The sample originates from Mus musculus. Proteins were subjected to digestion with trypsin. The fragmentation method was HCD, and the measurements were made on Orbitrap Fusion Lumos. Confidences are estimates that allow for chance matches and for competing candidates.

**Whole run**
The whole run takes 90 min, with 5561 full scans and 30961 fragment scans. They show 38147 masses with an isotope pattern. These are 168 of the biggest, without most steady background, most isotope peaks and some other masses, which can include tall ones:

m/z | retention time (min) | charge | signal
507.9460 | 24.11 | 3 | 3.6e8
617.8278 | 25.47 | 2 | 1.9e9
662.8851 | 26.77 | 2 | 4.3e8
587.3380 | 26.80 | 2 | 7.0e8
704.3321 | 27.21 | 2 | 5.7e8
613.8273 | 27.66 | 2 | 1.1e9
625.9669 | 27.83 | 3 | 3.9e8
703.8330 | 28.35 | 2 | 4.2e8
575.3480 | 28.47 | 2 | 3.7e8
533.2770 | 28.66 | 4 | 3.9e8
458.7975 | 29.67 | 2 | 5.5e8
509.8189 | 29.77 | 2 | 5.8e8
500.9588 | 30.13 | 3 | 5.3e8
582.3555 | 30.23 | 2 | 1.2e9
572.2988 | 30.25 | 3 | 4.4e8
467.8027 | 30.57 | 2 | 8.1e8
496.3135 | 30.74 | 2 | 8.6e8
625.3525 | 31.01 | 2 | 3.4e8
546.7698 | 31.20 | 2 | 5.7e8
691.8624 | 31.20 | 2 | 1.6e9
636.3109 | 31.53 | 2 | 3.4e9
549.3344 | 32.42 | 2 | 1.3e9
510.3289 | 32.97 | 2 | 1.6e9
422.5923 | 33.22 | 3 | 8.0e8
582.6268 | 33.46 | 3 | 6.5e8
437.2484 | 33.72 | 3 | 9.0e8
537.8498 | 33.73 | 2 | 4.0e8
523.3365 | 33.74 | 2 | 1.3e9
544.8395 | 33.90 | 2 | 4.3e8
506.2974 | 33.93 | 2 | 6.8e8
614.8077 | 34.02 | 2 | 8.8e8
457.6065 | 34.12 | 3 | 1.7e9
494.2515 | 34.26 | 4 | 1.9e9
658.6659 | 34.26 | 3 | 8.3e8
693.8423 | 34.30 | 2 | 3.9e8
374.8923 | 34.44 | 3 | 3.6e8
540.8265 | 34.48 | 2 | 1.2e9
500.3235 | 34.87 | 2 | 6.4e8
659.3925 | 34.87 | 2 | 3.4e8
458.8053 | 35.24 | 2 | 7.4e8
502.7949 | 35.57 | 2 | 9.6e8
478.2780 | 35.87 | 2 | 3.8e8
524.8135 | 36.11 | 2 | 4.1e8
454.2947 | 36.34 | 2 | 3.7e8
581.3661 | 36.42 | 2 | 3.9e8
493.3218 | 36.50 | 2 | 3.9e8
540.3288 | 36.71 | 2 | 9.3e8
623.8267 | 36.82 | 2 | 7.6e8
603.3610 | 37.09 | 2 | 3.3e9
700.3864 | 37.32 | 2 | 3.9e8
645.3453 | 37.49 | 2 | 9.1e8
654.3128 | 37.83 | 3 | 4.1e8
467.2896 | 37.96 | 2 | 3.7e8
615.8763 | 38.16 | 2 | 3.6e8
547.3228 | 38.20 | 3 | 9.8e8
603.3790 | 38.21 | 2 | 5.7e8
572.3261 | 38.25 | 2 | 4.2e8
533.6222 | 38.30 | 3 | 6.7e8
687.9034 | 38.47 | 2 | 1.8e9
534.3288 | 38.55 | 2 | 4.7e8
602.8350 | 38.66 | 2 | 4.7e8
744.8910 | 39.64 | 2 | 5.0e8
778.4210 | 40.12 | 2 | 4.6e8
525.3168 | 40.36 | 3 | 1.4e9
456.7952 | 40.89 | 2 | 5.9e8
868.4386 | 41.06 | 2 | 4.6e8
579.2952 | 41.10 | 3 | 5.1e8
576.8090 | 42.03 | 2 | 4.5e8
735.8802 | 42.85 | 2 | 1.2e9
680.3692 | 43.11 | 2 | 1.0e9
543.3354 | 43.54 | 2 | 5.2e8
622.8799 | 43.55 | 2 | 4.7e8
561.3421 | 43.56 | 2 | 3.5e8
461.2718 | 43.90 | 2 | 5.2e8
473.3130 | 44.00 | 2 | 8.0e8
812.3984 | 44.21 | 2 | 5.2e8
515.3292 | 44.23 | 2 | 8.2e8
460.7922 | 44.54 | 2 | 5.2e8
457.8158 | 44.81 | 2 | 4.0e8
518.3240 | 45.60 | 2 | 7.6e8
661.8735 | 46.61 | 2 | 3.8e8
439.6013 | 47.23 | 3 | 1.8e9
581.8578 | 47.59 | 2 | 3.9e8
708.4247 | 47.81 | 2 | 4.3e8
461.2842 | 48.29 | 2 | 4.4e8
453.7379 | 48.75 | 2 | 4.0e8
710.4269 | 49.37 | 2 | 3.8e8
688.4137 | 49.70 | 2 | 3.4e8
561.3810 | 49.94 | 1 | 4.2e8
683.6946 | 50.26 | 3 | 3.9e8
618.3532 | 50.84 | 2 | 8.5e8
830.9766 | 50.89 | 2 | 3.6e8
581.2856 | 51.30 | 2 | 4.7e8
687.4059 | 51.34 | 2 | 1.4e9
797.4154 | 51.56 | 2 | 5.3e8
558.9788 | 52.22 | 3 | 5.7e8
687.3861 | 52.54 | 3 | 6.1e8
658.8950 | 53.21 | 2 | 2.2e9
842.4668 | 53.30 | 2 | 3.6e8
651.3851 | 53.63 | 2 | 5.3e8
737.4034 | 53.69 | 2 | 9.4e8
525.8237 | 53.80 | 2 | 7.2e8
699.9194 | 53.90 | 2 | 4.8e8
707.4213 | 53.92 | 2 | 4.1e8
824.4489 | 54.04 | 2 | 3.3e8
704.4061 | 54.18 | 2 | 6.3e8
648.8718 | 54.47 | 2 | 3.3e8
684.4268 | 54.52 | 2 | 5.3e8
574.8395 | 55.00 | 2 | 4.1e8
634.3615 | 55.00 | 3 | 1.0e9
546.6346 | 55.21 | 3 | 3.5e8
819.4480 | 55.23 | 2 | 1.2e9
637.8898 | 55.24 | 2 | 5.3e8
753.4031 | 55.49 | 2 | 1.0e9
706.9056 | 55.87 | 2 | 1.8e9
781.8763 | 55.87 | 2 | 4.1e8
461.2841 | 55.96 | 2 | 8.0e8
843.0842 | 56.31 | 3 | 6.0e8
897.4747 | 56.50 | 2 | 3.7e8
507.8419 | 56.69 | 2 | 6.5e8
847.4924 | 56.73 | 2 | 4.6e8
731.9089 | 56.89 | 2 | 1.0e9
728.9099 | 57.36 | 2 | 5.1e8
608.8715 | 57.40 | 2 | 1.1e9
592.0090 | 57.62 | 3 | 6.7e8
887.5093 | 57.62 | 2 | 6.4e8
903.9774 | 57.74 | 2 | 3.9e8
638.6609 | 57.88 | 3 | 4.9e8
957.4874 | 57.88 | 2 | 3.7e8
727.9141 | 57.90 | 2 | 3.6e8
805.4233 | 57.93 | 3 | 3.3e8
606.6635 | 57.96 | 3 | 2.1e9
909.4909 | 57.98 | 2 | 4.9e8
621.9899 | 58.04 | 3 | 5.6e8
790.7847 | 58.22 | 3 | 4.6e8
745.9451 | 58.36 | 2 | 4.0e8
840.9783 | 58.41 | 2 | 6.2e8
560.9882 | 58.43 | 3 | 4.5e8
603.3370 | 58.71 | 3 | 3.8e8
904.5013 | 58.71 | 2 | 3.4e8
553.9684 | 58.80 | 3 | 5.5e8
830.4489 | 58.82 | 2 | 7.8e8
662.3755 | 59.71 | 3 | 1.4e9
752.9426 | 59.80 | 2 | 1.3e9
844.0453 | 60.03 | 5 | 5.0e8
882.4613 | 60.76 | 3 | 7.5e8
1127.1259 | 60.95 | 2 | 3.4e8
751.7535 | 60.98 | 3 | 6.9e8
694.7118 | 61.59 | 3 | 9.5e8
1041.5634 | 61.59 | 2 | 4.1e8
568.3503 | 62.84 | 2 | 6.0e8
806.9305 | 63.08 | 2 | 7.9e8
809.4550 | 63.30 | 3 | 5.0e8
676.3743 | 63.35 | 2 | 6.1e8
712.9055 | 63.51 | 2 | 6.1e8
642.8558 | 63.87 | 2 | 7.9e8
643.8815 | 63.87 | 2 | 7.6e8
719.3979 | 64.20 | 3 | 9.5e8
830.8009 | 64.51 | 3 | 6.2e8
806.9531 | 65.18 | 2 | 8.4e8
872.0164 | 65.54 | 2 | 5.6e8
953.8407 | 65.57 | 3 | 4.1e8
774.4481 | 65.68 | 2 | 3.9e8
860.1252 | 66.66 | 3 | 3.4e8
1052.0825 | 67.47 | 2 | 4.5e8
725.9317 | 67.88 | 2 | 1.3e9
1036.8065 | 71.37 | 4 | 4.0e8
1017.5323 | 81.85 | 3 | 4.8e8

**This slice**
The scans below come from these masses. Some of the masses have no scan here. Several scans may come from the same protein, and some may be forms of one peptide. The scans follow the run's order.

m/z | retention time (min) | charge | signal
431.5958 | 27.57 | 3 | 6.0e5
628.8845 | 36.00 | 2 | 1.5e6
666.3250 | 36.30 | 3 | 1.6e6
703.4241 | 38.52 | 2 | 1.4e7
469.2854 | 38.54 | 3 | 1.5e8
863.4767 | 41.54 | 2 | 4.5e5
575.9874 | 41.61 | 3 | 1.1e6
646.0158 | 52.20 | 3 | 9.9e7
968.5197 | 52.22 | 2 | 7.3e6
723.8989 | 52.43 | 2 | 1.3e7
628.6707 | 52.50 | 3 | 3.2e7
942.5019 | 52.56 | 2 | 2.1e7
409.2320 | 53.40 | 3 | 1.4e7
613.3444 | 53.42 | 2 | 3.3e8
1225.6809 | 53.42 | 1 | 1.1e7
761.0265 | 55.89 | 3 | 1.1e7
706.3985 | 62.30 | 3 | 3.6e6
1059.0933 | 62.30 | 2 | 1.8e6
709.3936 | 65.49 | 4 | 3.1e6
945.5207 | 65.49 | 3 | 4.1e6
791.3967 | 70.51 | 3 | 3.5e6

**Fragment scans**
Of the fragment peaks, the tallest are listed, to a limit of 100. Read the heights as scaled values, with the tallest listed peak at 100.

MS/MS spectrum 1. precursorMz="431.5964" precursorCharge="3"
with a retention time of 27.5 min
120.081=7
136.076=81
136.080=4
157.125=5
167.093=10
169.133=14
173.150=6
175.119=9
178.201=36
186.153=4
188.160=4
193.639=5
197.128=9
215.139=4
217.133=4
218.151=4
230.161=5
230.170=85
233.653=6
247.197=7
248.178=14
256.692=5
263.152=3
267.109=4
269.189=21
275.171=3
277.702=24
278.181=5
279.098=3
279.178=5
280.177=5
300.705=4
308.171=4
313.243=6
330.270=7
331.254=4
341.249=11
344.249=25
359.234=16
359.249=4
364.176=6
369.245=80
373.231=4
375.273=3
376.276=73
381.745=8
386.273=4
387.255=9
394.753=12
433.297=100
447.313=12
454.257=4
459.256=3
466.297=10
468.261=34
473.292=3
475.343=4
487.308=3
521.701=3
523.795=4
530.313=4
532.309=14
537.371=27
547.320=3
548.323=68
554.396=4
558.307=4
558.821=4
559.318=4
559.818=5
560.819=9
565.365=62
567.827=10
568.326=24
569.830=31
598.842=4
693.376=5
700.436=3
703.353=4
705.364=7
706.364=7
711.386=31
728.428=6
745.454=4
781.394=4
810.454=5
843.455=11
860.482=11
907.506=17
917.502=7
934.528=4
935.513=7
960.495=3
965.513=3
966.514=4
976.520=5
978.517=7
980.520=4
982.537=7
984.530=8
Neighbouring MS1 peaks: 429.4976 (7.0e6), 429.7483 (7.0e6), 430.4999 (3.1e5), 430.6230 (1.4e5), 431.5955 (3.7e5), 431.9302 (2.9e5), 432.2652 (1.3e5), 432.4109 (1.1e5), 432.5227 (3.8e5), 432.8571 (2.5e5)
Candidates: {"(tmt)-RPVYDGK(tmt)": "99%"}
Source protein: Protein argonaute-3 (Ago3, Q8CJF9)
Labelled peaks: y2 = 433.297, tag ion = 230.170, immonium Y = 136.076, y1 = 376.276, y3 = 548.323, b3-NH3 = 565.365, y4 = 711.386, y6 = 907.506, PV-CO internal = 169.133, b5 = 860.482, b5-NH3 = 843.455, b2-NH3 = 466.297, PV internal = 197.128, b6 = 917.502, b4-NH3 = 728.428, b2-NH3++ = 233.653, y5 = 810.454, b1++ = 193.639, y4-H2O = 693.376, b1 = 386.273, y6++ = 454.257, a3 = 554.396, y3-H2O = 530.313, b4++ = 373.231, b4 = 745.454, y1-NH3 = 359.249, YD internal = 279.098, b6++ = 459.256

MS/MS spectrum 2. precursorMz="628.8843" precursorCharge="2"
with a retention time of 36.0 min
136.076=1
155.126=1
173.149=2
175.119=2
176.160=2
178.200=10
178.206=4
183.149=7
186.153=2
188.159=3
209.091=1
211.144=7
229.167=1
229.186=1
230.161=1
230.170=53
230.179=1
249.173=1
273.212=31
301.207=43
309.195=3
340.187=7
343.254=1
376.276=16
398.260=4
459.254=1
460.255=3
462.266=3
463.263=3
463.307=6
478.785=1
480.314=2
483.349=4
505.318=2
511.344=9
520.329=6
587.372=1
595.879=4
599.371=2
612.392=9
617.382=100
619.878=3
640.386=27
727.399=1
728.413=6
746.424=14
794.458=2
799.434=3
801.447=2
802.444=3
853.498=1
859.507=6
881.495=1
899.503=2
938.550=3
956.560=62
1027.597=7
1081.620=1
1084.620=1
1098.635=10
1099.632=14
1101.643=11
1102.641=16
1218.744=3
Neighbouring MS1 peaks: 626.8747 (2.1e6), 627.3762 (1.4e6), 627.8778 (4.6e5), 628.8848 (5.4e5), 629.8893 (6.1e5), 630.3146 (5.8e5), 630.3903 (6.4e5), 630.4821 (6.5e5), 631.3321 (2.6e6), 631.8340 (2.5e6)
Candidates: {"(tmt)-APLEPGSK(tmt)": "99%"}
Source protein: Vasorin (Vasn, Q9CZT5)
Labelled peaks: y4 = 617.382, y7 = 956.560, tag ion = 230.170, b1 = 301.207, a1 = 273.212, b4 = 640.386, y1 = 376.276, y5 = 746.424, b3 = 511.344, a4 = 612.392, PL-CO internal = 183.149, PL internal = 211.144, PLE internal = 340.187, y3 = 520.329, y5-H2O = 728.413, y2 = 463.307, y6 = 859.507, b2 = 398.260, a3 = 483.349, y7-H2O = 938.550, p-H2O++ = 619.878, y4++ = 309.195, y4-H2O = 599.371, b6 = 794.458, a7 = 853.498, b7 = 881.495, y7++ = 478.785

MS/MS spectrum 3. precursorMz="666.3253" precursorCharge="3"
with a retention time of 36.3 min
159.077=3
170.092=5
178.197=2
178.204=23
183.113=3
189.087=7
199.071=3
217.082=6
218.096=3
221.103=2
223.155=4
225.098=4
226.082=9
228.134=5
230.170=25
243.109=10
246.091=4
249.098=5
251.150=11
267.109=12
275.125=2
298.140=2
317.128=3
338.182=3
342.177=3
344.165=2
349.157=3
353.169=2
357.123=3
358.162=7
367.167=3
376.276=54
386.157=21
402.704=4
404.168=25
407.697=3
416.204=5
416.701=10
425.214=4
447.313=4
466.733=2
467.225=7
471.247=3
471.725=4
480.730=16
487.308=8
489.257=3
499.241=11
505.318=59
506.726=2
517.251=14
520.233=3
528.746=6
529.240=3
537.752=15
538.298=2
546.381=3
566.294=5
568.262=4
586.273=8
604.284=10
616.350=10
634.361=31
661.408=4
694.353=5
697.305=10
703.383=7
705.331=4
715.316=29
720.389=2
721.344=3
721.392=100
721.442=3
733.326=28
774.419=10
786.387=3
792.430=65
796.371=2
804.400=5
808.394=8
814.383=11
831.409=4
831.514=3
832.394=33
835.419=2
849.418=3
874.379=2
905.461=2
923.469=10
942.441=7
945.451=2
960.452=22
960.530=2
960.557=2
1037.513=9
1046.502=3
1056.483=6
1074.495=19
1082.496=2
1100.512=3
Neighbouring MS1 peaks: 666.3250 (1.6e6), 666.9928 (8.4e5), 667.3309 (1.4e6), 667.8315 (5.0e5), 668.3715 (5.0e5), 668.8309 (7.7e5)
Candidates: {"EHHLSEVQNMASEEK(tmt)": "99%"}
Source protein: Isocitrate dehydrogenase [NAD] subunit, mitochondrial (Idh3b, Q91VA7)
Labelled peaks: y4 = 721.392, y5 = 792.430, y2 = 505.318, y1 = 376.276, b7 = 832.394, y3 = 634.361, b6-H2O = 715.316, b6 = 733.326, tag ion = 230.170, b3 = 404.168, b8 = 960.452, b3-H2O = 386.157, b9 = 1074.495, b8++ = 480.730, b9++ = 537.752, b4 = 517.251, b2 = 267.109, b4-H2O = 499.241, b7-H2O = 814.383, HL internal = 251.150, y6 = 923.469, b5 = 604.284, y5-H2O = 774.419, QN internal = 243.109, b7++ = 416.701, y3-H2O = 616.350, y7 = 1037.513, y2-H2O = 487.308, b5-H2O = 586.273, b8-H2O = 942.441, HLSE internal = 467.225, b6-H2O++ = 358.162, y4-H2O = 703.383, SE-CO internal = 189.087, b9-H2O = 1056.483, SE internal = 217.082, b9-H2O++ = 528.746, b2-H2O = 249.098, VQ internal = 228.134, a7 = 804.400, b8-H2O++ = 471.725, HL-CO internal = 223.155, a6 = 705.331, NM internal = 246.091, AS internal = 159.077, b9-NH3++ = 529.240, b7-H2O++ = 407.697, a4 = 489.257, NM-CO internal = 218.096, VQN internal = 342.177, b6++ = 367.167, SE-H2O internal = 199.071, a9 = 1046.502, NMA internal = 317.128, HLS internal = 338.182, HH internal = 275.125, y6-H2O = 905.461

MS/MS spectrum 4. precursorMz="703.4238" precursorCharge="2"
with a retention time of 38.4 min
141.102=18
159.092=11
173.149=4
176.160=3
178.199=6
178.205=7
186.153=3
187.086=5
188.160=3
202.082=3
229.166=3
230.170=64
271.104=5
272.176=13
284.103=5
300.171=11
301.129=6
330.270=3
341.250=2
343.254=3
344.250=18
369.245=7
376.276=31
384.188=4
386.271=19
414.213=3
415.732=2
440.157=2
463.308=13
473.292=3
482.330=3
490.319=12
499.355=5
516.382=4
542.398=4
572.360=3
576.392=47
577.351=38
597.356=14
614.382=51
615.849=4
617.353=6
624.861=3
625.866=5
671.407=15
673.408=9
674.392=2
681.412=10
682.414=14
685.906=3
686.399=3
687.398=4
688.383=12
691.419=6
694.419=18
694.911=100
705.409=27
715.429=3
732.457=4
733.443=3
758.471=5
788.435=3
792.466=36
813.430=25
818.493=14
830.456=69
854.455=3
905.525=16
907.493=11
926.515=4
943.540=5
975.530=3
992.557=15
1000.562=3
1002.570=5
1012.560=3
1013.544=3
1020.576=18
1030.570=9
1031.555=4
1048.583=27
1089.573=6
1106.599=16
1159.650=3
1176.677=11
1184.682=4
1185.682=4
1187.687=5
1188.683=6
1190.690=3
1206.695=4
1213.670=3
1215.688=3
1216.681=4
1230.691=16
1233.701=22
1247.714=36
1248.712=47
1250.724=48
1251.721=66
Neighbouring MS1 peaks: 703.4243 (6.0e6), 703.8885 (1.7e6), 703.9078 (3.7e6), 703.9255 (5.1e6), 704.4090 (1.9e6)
Candidates: {"(tmt)-RIDTDLSK(tmt)": "99%"}
Source protein: Succinate dehydrogenase [ubiquinone] iron-sulfur subunit, mitochondrial (Sdhb, Q9CQA3)
Labelled peaks: p-NH3++ = 694.911, b5 = 830.456, tag ion = 230.170, b3 = 614.382, y3 = 576.392, y5 = 792.466, y1 = 376.276, b5-NH3 = 813.430, b1 = 386.271, p-H2O++ = 694.419, y7 = 1020.576, b3-NH3 = 597.356, y2 = 463.308, y6 = 907.493, y4-H2O = 673.408, b7 = 1030.570, y4 = 691.419, b2 = 499.355, b6 = 943.540, y7-H2O = 1002.570, b6-NH3 = 926.515, b4 = 715.429, b2-NH3 = 482.330, b7-H2O = 1012.560, b7-NH3 = 1013.544, y4-NH3 = 674.392, b5++ = 415.732

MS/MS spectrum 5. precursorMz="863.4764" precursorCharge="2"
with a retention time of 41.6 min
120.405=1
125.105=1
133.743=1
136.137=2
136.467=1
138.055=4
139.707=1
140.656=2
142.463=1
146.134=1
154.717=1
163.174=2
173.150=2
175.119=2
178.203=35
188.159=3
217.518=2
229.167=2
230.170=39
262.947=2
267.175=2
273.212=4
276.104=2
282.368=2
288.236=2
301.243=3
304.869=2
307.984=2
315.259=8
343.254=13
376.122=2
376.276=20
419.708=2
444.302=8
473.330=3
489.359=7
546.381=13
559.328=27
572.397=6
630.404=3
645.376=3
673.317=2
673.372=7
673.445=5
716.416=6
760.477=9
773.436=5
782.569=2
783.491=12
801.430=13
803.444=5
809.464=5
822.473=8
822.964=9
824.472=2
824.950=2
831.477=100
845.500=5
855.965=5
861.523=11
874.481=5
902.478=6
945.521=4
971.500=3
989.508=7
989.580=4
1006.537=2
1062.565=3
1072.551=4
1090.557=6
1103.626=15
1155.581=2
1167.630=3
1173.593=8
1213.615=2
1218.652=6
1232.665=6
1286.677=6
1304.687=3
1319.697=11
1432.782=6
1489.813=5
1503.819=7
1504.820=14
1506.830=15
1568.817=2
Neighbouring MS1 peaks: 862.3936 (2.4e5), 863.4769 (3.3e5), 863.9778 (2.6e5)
Candidates: {"(tmt)-LTDNQTSTM(ox)IK(tmt)": "99%"}
Source protein: Protein argonaute-3 (Ago3, Q8CJF9) (or a close relative)
Labelled peaks: p-CH4SO++ = 831.477, tag ion = 230.170, b3 = 559.328, y1 = 376.276, y8-CH4SO = 1103.626, b1 = 343.254, b5 = 801.430, y6-CH4SO = 861.523, y10-CH4SO = 1319.697, y5-CH4SO = 760.477, b2 = 444.302, b9-CH4SO = 1173.593, a1 = 315.259, b7 = 989.508, y2 = 489.359, b4 = 673.372, b6 = 902.478, y3-CH4SO = 572.397, y9-CH4SO = 1218.652, b10-CH4SO = 1286.677, b8 = 1090.557, a5 = 773.436, y4-CH4SO = 673.445, a6 = 874.481, b8-H2O = 1072.551, y7-CH4SO = 989.580, a4 = 645.376, b7-H2O = 971.500, y8 = 1167.630, a8 = 1062.565, y5 = 824.472

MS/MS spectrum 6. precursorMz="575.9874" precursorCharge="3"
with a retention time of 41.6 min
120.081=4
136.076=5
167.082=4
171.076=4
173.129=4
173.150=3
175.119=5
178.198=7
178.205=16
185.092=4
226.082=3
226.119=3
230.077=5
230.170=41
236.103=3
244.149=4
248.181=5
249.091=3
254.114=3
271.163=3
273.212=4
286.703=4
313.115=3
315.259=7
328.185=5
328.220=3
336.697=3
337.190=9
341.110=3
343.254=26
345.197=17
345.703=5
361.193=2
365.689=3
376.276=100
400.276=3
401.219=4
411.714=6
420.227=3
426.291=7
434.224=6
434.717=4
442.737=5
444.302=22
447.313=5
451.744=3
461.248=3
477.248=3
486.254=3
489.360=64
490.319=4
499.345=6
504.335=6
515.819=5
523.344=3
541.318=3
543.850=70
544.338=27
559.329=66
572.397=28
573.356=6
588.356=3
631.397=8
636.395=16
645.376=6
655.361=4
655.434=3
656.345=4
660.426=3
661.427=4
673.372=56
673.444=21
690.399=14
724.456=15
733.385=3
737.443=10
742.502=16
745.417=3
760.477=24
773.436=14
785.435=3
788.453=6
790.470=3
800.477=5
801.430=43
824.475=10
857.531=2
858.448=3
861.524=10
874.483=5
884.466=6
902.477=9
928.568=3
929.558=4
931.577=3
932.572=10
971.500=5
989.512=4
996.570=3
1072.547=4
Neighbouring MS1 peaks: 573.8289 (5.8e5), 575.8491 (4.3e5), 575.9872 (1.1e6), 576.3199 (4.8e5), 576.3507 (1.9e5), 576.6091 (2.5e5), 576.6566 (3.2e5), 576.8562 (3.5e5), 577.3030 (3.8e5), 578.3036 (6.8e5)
Same neutral mass as scan 5, at another charge and at about the same time. Shared peaks include that scan's b3, b4, b5, b6, b7, y1, y2 and y5.
Candidates: {"(tmt)-LTDNQTSTM(ox)IK(tmt)": "99%"}
Source protein: Protein argonaute-3 (Ago3, Q8CJF9) (or a close relative)
Labelled peaks: y1 = 376.276, b3 = 559.329, y2 = 489.360, b4 = 673.372, b5 = 801.430, tag ion = 230.170, y3-CH4SO = 572.397, b1 = 343.254, y5-CH4SO = 760.477, b2 = 444.302, y4-CH4SO = 673.444, y3 = 636.395, a5 = 773.436, y4 = 737.443, y6-CH4SO = 861.524, y5 = 824.475, b6 = 902.477, b2-H2O = 426.291, a1 = 315.259, b6-H2O = 884.466, a4 = 645.376, b7-H2O = 971.500, DN internal = 230.077, a6 = 874.483, b4-H2O = 655.361, b8-H2O = 1072.547, b4-NH3 = 656.345, b7 = 989.512, b3-H2O = 541.318, TM(ox) internal = 249.091

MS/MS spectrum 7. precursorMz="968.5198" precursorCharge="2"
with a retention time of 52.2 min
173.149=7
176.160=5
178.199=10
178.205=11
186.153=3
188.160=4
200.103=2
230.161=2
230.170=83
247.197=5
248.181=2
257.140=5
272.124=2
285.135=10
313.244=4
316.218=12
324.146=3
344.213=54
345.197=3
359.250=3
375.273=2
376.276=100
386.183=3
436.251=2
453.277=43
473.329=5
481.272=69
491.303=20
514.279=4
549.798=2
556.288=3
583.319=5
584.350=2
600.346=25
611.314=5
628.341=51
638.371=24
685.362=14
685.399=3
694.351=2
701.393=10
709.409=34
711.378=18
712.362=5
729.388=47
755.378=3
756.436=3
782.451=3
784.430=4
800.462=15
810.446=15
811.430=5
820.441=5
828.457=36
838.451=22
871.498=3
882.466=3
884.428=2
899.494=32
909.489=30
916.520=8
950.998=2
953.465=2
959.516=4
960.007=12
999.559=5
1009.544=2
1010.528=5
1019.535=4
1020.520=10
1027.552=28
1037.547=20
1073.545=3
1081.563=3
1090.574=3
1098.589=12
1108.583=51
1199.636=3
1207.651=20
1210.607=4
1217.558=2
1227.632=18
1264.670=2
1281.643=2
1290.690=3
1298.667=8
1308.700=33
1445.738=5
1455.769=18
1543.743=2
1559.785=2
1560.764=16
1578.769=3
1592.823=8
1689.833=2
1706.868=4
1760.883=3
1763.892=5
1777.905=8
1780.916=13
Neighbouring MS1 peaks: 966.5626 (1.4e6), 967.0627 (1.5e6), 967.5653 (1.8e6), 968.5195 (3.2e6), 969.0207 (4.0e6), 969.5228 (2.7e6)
Candidates: {"(tmt)-NHFTVAQAEAFDK(tmt)": "99%"}
Source protein: Sulfotransferase 2A8 (Sult2a8, Q8BGL3) (or a close relative)
Labelled peaks: y1 = 376.276, tag ion = 230.170, b2 = 481.272, b1 = 344.213, y8 = 1108.583, b3 = 628.341, b4 = 729.388, a2 = 453.277, b5 = 828.457, y4 = 709.409, y10 = 1308.700, b6 = 899.494, y6 = 909.489, b7 = 1027.552, a3 = 600.346, y3 = 638.371, y5 = 838.451, y2 = 491.303, y9 = 1207.651, y7 = 1037.547, b4-H2O = 711.378, y11 = 1455.769, b9 = 1227.632, b12 = 1560.764, b5-H2O = 810.446, a5 = 800.462, a1 = 316.218, p-NH3++ = 960.007, b8 = 1098.589, a4 = 701.393, HF internal = 285.135, y7-NH3 = 1020.520, b10 = 1298.667, y12 = 1592.823, a7 = 999.559, b4-NH3 = 712.362, HF-CO internal = 257.140, b11 = 1445.738, b5-NH3 = 811.430, y5-H2O = 820.441, b7-NH3 = 1010.528, b3-NH3 = 611.314, y7-H2O = 1019.535, b7++ = 514.279, p-H2O++ = 959.516, b9-NH3 = 1210.607, b6-NH3 = 882.466, HFT internal = 386.183, a9 = 1199.636, y10-H2O = 1290.690, a6 = 871.498, y1-NH3 = 359.250, y8-H2O = 1090.574, b8-NH3 = 1081.563, b7-H2O = 1009.544, b12-NH3 = 1543.743, AQ internal = 200.103, AEA internal = 272.124, b10-NH3 = 1281.643, b8++ = 549.798

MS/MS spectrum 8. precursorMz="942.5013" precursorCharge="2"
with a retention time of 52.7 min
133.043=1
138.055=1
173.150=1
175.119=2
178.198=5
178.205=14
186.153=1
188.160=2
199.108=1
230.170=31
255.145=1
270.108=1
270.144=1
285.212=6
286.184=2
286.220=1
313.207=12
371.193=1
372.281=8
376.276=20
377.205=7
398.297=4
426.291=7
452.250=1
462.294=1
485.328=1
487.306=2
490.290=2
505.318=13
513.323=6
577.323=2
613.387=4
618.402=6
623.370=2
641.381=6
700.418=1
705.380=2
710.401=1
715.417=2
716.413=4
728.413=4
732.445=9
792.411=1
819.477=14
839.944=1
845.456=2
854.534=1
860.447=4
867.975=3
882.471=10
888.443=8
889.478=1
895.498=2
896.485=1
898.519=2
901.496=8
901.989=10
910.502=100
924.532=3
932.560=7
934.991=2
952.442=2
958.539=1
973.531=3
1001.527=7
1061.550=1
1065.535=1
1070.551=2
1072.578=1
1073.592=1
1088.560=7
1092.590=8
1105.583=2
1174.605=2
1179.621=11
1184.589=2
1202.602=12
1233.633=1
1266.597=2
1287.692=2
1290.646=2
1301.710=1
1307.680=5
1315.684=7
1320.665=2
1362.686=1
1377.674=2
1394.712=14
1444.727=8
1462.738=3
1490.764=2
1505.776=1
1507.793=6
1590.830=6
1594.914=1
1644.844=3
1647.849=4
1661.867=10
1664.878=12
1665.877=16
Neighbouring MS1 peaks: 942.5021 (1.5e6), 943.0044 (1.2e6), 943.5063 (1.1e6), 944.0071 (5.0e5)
Candidates: {"(tmt)-M(ox)ISQSC(cam)LSNIEK(tmt)": "99%"}
Source protein: Sulfotransferase 2A8 (Sult2a8, Q8BGL3)
Labelled peaks: p-CH4SO++ = 910.502, tag ion = 230.170, y1 = 376.276, y5 = 819.477, y10 = 1394.712, y2 = 505.318, b9-CH4SO = 1202.602, y8 = 1179.621, y4 = 732.445, b6-CH4SO = 888.443, b11-CH4SO = 1444.727, y7 = 1092.590, b8-CH4SO = 1088.560, b2-CH4SO = 426.291, y6 = 932.560, b1 = 377.205, b7-CH4SO = 1001.527, b10-CH4SO = 1315.684, y3 = 618.402, y11 = 1507.793, b4-CH4SO = 641.381, b3-CH4SO = 513.323, y9 = 1307.680, b5-CH4SO = 728.413, y9-NH3 = 1290.646, b9 = 1266.597, b6 = 952.442, b4 = 705.380, y4-NH3 = 715.417, b2 = 490.290, b3 = 577.323, y11-NH3 = 1490.764, y2-H2O = 487.306, b5 = 792.411, b7 = 1065.535, a2 = 462.294, immonium C(cam) = 133.043

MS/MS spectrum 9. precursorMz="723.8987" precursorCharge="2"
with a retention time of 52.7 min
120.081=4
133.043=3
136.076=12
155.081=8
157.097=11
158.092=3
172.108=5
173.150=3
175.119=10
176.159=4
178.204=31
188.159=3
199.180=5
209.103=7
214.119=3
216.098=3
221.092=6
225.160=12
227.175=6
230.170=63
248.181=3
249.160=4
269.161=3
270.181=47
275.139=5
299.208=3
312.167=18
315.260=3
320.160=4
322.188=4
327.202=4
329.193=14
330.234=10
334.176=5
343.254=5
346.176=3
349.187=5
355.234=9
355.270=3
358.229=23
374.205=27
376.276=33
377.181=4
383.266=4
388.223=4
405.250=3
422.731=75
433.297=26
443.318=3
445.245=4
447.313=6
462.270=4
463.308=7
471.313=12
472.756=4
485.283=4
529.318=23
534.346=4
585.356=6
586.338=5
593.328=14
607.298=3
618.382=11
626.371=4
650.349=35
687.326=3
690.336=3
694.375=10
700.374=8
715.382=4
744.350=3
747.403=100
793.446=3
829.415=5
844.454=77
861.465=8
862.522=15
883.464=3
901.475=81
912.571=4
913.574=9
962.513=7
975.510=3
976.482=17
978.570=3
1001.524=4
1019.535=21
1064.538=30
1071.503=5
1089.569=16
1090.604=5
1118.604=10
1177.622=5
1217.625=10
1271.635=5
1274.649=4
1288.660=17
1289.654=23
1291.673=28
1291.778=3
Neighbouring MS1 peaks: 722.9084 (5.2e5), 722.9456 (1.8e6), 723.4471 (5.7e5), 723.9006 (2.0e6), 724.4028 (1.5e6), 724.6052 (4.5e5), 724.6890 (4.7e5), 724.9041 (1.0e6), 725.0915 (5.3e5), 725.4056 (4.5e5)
Candidates: {"(tmt)-QLFENTGVPGR": "99%"}
Source protein: Complement component C8 gamma chain (C8g, Q8VCG4)
Labelled peaks: tag ion = 230.170, b1 = 358.229, b7 = 1019.535, y3-NH3 = 312.167, y9 = 976.482, y10 = 1089.569, y3 = 329.193, b2 = 471.313, b3 = 618.382, b8 = 1118.604, y1 = 175.119, a1 = 330.234, y7 = 700.374, b5 = 861.465, b6 = 962.513, y8 = 829.415, a8 = 1090.604, p-NH3++ = 715.382, immonium F = 120.081, b7-H2O = 1001.524, y5 = 485.283, y1-NH3 = 158.092, a2 = 443.318

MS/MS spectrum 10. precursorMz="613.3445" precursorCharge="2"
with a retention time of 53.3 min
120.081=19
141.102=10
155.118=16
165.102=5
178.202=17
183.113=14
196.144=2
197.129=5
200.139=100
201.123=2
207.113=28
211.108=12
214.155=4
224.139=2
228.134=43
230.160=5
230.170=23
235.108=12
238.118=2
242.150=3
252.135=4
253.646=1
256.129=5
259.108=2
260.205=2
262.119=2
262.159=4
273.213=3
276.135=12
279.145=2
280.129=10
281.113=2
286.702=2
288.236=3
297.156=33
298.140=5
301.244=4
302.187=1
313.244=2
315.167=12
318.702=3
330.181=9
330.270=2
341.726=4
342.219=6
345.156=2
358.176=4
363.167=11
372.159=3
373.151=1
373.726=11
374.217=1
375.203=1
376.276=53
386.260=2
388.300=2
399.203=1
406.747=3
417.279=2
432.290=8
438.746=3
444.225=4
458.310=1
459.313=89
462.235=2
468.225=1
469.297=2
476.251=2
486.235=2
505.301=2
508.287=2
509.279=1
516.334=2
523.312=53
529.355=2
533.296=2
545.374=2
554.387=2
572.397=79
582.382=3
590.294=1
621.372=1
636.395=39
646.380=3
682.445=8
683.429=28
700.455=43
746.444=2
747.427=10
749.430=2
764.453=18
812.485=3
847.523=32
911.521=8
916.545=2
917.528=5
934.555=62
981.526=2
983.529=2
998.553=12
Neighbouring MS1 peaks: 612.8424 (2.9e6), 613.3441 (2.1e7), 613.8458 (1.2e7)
Candidates: {"NISFQIM(ox)K(tmt)": "99%"}
Source protein: Sulfotransferase 2A8 (Sult2a8, Q8BGL3)
Labelled peaks: a2 = 200.139, y2-CH4SO = 459.313, y3-CH4SO = 572.397, y6-CH4SO = 934.555, y1 = 376.276, y2 = 523.312, b2 = 228.134, y4-CH4SO = 700.455, y3 = 636.395, b3-H2O = 297.156, y5-CH4SO = 847.523, tag ion = 230.170, immonium F = 120.081, y4 = 764.453, b2-NH3 = 211.108, b3 = 315.167, y6 = 998.553, SFQ internal = 363.167, y4-NH3 = 747.427, y5 = 911.521, b3-NH3 = 298.140, b4-H2O = 444.225, ISFQ internal = 476.251, y6-NH3 = 981.526, y4-H2O = 746.444, y2-H2O = 505.301, b4 = 462.235, SFQ-H2O internal = 345.156, b5 = 590.294, y4-NH3++ = 374.217

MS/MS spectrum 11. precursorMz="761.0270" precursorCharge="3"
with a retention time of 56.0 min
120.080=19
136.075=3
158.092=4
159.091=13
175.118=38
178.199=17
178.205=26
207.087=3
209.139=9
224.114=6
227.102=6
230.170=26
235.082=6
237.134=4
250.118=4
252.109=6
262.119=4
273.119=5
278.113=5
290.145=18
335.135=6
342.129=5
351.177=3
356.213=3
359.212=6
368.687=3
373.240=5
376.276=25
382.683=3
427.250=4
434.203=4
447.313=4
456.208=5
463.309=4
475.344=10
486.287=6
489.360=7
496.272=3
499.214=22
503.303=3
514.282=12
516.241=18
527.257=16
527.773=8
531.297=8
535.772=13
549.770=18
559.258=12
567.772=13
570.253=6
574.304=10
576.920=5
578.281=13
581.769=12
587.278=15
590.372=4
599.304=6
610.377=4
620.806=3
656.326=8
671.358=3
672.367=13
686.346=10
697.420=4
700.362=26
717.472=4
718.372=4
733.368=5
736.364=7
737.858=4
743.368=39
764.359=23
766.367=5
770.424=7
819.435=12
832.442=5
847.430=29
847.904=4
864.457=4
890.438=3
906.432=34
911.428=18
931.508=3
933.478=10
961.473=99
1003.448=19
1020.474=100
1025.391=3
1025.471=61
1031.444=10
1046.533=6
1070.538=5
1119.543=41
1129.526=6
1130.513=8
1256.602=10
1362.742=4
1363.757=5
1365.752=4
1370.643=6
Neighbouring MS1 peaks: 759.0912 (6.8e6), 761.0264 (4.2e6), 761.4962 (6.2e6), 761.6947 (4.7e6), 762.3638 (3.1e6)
Candidates: {"(tmt)-M(ox)NSWFNHVNYGVAPEDR": "99%"}
Source protein: Flavin-containing monooxygenase 1 (Fmo1, P50285)
Labelled peaks: y9 = 1020.474, b6-CH4SO = 961.473, b6 = 1025.471, y10 = 1119.543, y7 = 743.368, y1 = 175.118, y8 = 906.432, b5-CH4SO = 847.430, tag ion = 230.170, b4-CH4SO = 700.362, b4 = 764.359, y4-NH3 = 499.214, y9-NH3 = 1003.448, immonium F = 120.080, b5 = 911.428, y4 = 516.241, y2 = 290.145, y5 = 587.278, b3 = 578.281, immonium W = 159.091, b7++ = 581.769, b3-CH4SO = 514.282, y11 = 1256.602, y6 = 686.346, HV-CO internal = 209.139, a4 = 736.364, NYG internal = 335.135, PE internal = 227.102, NH internal = 252.109, NH-CO internal = 224.114, y5-NH3 = 570.253, y12 = 1370.643, PED internal = 342.129, y2-NH3 = 273.119, NY internal = 278.113, y1-NH3 = 158.092, HV internal = 237.134, b2-CH4SO = 427.250, FN internal = 262.119, b12++ = 847.904, NY-CO internal = 250.118, VNYG internal = 434.203, immonium Y = 136.075, NHV internal = 351.177

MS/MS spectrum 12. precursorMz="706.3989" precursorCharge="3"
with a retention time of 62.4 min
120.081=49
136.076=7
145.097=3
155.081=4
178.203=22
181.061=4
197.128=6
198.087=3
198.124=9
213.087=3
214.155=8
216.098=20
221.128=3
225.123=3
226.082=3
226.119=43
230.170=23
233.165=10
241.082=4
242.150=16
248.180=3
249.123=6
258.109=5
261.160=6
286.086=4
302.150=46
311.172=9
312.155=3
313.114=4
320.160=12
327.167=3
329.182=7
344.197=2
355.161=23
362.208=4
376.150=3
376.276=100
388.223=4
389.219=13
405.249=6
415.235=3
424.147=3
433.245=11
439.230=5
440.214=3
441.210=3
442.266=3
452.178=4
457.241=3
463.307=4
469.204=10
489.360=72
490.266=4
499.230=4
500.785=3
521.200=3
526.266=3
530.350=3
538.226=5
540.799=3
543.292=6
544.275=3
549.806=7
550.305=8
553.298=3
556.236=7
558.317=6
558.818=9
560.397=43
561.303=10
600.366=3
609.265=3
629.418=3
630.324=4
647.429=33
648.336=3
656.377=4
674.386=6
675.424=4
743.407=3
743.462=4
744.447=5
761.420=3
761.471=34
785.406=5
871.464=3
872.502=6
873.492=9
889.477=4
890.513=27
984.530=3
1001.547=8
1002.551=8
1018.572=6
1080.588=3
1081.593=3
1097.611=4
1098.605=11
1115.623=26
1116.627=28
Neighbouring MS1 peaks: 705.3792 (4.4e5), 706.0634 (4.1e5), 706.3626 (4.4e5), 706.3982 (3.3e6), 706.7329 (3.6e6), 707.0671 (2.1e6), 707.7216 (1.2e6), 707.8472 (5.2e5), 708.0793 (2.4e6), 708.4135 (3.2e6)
Candidates: {"ATFLQISQIPQENSAIK(tmt)": "99%"}
Source protein: 1-acyl-sn-glycerol-3-phosphate acyltransferase beta (Agpat2, Q8K3K7)
Labelled peaks: y1 = 376.276, y2 = 489.360, immonium F = 120.081, b3-H2O = 302.150, PQ internal = 226.119, y3 = 560.397, y5 = 761.471, y4 = 647.429, y8 13C = 1116.627, y6 = 890.513, y8 = 1115.623, tag ion = 230.170, PQE internal = 355.161, SQ internal = 216.098, LQ internal = 242.150, FLQ internal = 389.219, b3 = 320.160, y8-NH3 = 1098.605, b4 = 433.245, PQEN internal = 469.204, FL-CO internal = 233.165, b5 = 561.303, QIS-H2O internal = 311.172, y6-NH3 = 873.492, PQ-CO internal = 198.124, y8-NH3++ 13C = 550.305, y7-NH3 13C = 1002.551, y7-NH3 = 1001.547, LQ-CO internal = 214.155, y8-NH3++ = 549.806, PQENS internal = 556.236, QIS internal = 329.182, a4 = 405.249, y7 = 1018.572, TF internal = 249.123, FL internal = 261.160, y6-H2O = 872.502, b6 = 674.386, b5-H2O = 543.292, y8++ = 558.317, y5-NH3 = 744.447, QE internal = 258.109, y8-H2O = 1097.611, b2-H2O = 155.081, TFL internal = 362.208, y5-H2O = 743.462, b8 = 889.477, TFLQ internal = 490.266, b6-H2O = 656.377, y4-H2O = 629.418, b7-H2O = 743.407, b4-H2O = 415.235, SQ-H2O internal = 198.087, QISQ internal = 457.241, LQIS internal = 442.266, a2 = 145.097, b5-NH3 = 544.275, b8-H2O = 871.464, TF-CO internal = 221.128, y7-H2O++ = 500.785, b7 = 761.420, TFL-H2O internal = 344.197

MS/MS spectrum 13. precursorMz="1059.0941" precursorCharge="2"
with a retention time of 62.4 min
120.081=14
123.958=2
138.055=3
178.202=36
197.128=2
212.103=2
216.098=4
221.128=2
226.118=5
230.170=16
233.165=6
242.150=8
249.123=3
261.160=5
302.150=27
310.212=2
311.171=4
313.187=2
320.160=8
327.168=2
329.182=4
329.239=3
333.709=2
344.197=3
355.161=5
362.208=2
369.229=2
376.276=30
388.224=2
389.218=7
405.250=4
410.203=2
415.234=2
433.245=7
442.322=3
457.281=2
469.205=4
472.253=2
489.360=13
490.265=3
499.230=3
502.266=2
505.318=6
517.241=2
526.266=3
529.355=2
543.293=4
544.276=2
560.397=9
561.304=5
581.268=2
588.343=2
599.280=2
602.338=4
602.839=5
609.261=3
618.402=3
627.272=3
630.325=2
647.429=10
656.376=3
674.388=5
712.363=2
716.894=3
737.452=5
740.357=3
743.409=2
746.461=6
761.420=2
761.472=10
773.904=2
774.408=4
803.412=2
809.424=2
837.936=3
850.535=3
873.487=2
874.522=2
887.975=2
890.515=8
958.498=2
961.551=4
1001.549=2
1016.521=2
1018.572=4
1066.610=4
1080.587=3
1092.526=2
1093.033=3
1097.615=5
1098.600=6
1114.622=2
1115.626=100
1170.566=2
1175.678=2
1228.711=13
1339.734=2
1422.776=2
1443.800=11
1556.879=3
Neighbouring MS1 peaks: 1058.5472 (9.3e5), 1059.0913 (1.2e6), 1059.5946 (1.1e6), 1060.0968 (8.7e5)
The same neutral mass as scan 12, in a different charge state and at about the same time. The peaks in common include that scan's y1, y2, y3, y4, y5, y6, y7 and y8.
Candidates: {"ATFLQISQIPQENSAIK(tmt)": "99%"}
Source protein: 1-acyl-sn-glycerol-3-phosphate acyltransferase beta (Agpat2, Q8K3K7)
Labelled peaks: y8 = 1115.626, y1 = 376.276, b3-H2O = 302.150, tag ion = 230.170, immonium F = 120.081, y2 = 489.360, y9 = 1228.711, y11 = 1443.800, y5 = 761.472, y4 = 647.429, y3 = 560.397, LQ internal = 242.150, b3 = 320.160, y6 = 890.515, b4 = 433.245, FLQ internal = 389.218, y8-NH3 = 1098.600, FL-CO internal = 233.165, PQ internal = 226.118, PQE internal = 355.161, y8-H2O = 1097.615, FL internal = 261.160, b5 = 561.304, b6 = 674.388, SQ internal = 216.098, b5-H2O = 543.293, QIS internal = 329.182, a4 = 405.250, QIS-H2O internal = 311.171, PQEN internal = 469.205, y7 = 1018.572, y12 = 1556.879, PQENSA internal = 627.272, TFLQ internal = 490.265, TF internal = 249.123, TFL-H2O internal = 344.197, b6-H2O = 656.376, b4-H2O = 415.234, b7-H2O = 743.409, y7-NH3 = 1001.549, TF-CO internal = 221.128, b5-NH3 = 544.276, TFL internal = 362.208, b7 = 761.420, y10-NH3 = 1339.734, y6-NH3 = 873.487

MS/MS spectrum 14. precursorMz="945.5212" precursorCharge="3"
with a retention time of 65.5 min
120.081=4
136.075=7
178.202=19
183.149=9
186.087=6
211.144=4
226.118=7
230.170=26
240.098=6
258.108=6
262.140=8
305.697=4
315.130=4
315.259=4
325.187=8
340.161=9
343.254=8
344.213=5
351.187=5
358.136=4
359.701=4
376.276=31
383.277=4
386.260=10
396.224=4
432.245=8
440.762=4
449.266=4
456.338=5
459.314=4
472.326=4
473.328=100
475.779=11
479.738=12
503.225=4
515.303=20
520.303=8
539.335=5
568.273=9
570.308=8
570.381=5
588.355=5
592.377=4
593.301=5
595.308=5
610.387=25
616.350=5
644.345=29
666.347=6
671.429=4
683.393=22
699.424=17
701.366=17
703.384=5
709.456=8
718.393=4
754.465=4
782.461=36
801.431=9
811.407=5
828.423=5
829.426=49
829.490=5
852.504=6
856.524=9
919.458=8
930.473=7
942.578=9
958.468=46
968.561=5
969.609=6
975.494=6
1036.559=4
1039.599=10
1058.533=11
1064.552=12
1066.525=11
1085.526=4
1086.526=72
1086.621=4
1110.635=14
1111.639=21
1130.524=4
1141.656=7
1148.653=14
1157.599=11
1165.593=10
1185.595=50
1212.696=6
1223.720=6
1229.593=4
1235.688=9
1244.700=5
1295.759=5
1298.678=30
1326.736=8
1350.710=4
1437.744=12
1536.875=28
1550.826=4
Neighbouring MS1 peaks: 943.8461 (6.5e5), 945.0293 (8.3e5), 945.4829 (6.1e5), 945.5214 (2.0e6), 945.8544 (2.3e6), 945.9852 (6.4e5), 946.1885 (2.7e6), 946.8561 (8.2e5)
Candidates: {"(tmt)-GVEEGQEQVIPINAGDLFVHPK(tmt)": "99%"}
Source protein: Chymotrypsin-like elastase family member 3B (Cela3b, Q9CQ52)
Labelled peaks: y2 = 473.328, b8 = 1086.526, b9 = 1185.595, b6 = 829.426, b7 = 958.468, y1 = 376.276, b10 = 1298.678, b4 = 644.345, y12 = 1536.875, tag ion = 230.170, y3 = 610.387, b3 = 515.303, b5 = 701.366, a9 = 1157.599, a8 = 1058.533, b2 = 386.260, IP-CO internal = 183.149, y5 = 856.524, PINAGD internal = 568.273, a6 = 801.431, y10 = 1326.736, PIN internal = 325.187, y4 = 709.456, a7 = 930.473, y8 = 1141.656, GQ internal = 186.087, y6 = 969.609, QE internal = 258.108, QE-H2O internal = 240.098, y9 = 1212.696, a4 = 616.350, b6-H2O = 811.407, y3-H2O = 592.377, IP internal = 211.144, NAGD internal = 358.136, immonium F = 120.081, EGQ internal = 315.130, PINA internal = 396.224, y3++ = 305.697

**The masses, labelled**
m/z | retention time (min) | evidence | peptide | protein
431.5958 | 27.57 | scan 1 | (tmt)-RPVYDGK(tmt) | Ago3
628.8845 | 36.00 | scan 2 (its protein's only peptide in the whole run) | (tmt)-APLEPGSK(tmt) | Vasn (rests on one peptide)
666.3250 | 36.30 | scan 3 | EHHLSEVQNMASEEK(tmt) | Idh3b
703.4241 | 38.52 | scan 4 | (tmt)-RIDTDLSK(tmt) | Sdhb
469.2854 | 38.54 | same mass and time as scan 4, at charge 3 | (tmt)-RIDTDLSK(tmt) | Sdhb
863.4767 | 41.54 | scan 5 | (tmt)-LTDNQTSTM(ox)IK(tmt) | Ago3 (or a close relative)
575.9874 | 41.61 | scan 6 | (tmt)-LTDNQTSTM(ox)IK(tmt) | Ago3 (or a close relative)
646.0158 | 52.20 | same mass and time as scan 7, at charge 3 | (tmt)-NHFTVAQAEAFDK(tmt) | Sult2a8 (or a close relative)
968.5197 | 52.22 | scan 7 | (tmt)-NHFTVAQAEAFDK(tmt) | Sult2a8 (or a close relative)
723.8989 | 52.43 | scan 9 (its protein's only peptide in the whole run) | (tmt)-QLFENTGVPGR | C8g (rests on one peptide)
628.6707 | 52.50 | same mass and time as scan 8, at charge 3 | (tmt)-M(ox)ISQSC(cam)LSNIEK(tmt) | Sult2a8
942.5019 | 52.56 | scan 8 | (tmt)-M(ox)ISQSC(cam)LSNIEK(tmt) | Sult2a8
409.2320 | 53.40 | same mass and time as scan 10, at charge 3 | NISFQIM(ox)K(tmt) | Sult2a8
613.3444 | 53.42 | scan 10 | NISFQIM(ox)K(tmt) | Sult2a8
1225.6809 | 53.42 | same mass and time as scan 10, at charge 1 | NISFQIM(ox)K(tmt) | Sult2a8
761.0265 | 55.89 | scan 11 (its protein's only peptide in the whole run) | (tmt)-M(ox)NSWFNHVNYGVAPEDR | Fmo1 (rests on one peptide)
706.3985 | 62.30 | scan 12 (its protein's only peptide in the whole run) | ATFLQISQIPQENSAIK(tmt) | Agpat2 (rests on one peptide)
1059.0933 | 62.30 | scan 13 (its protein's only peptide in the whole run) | ATFLQISQIPQENSAIK(tmt) | Agpat2 (rests on one peptide)
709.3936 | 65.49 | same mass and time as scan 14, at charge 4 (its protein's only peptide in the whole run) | (tmt)-GVEEGQEQVIPINAGDLFVHPK(tmt) | Cela3b (rests on one peptide)
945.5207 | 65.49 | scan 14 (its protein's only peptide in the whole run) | (tmt)-GVEEGQEQVIPINAGDLFVHPK(tmt) | Cela3b (rests on one peptide)
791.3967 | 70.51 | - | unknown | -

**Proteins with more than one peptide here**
- Scans 1, 5 and 6: 2 peptides of Protein argonaute-3 (Ago3, Q8CJF9). These scans cover residues 83-89 and 357-367 of its 860 residues. 1 of the peptides could also come from a close relative.
- Scans 7, 8 and 10: 3 peptides of Sulfotransferase 2A8 (Sult2a8, Q8BGL3). These scans cover residues 217-224, 227-238 and 253-265 of its 282 residues. 1 of the peptides could also come from a close relative.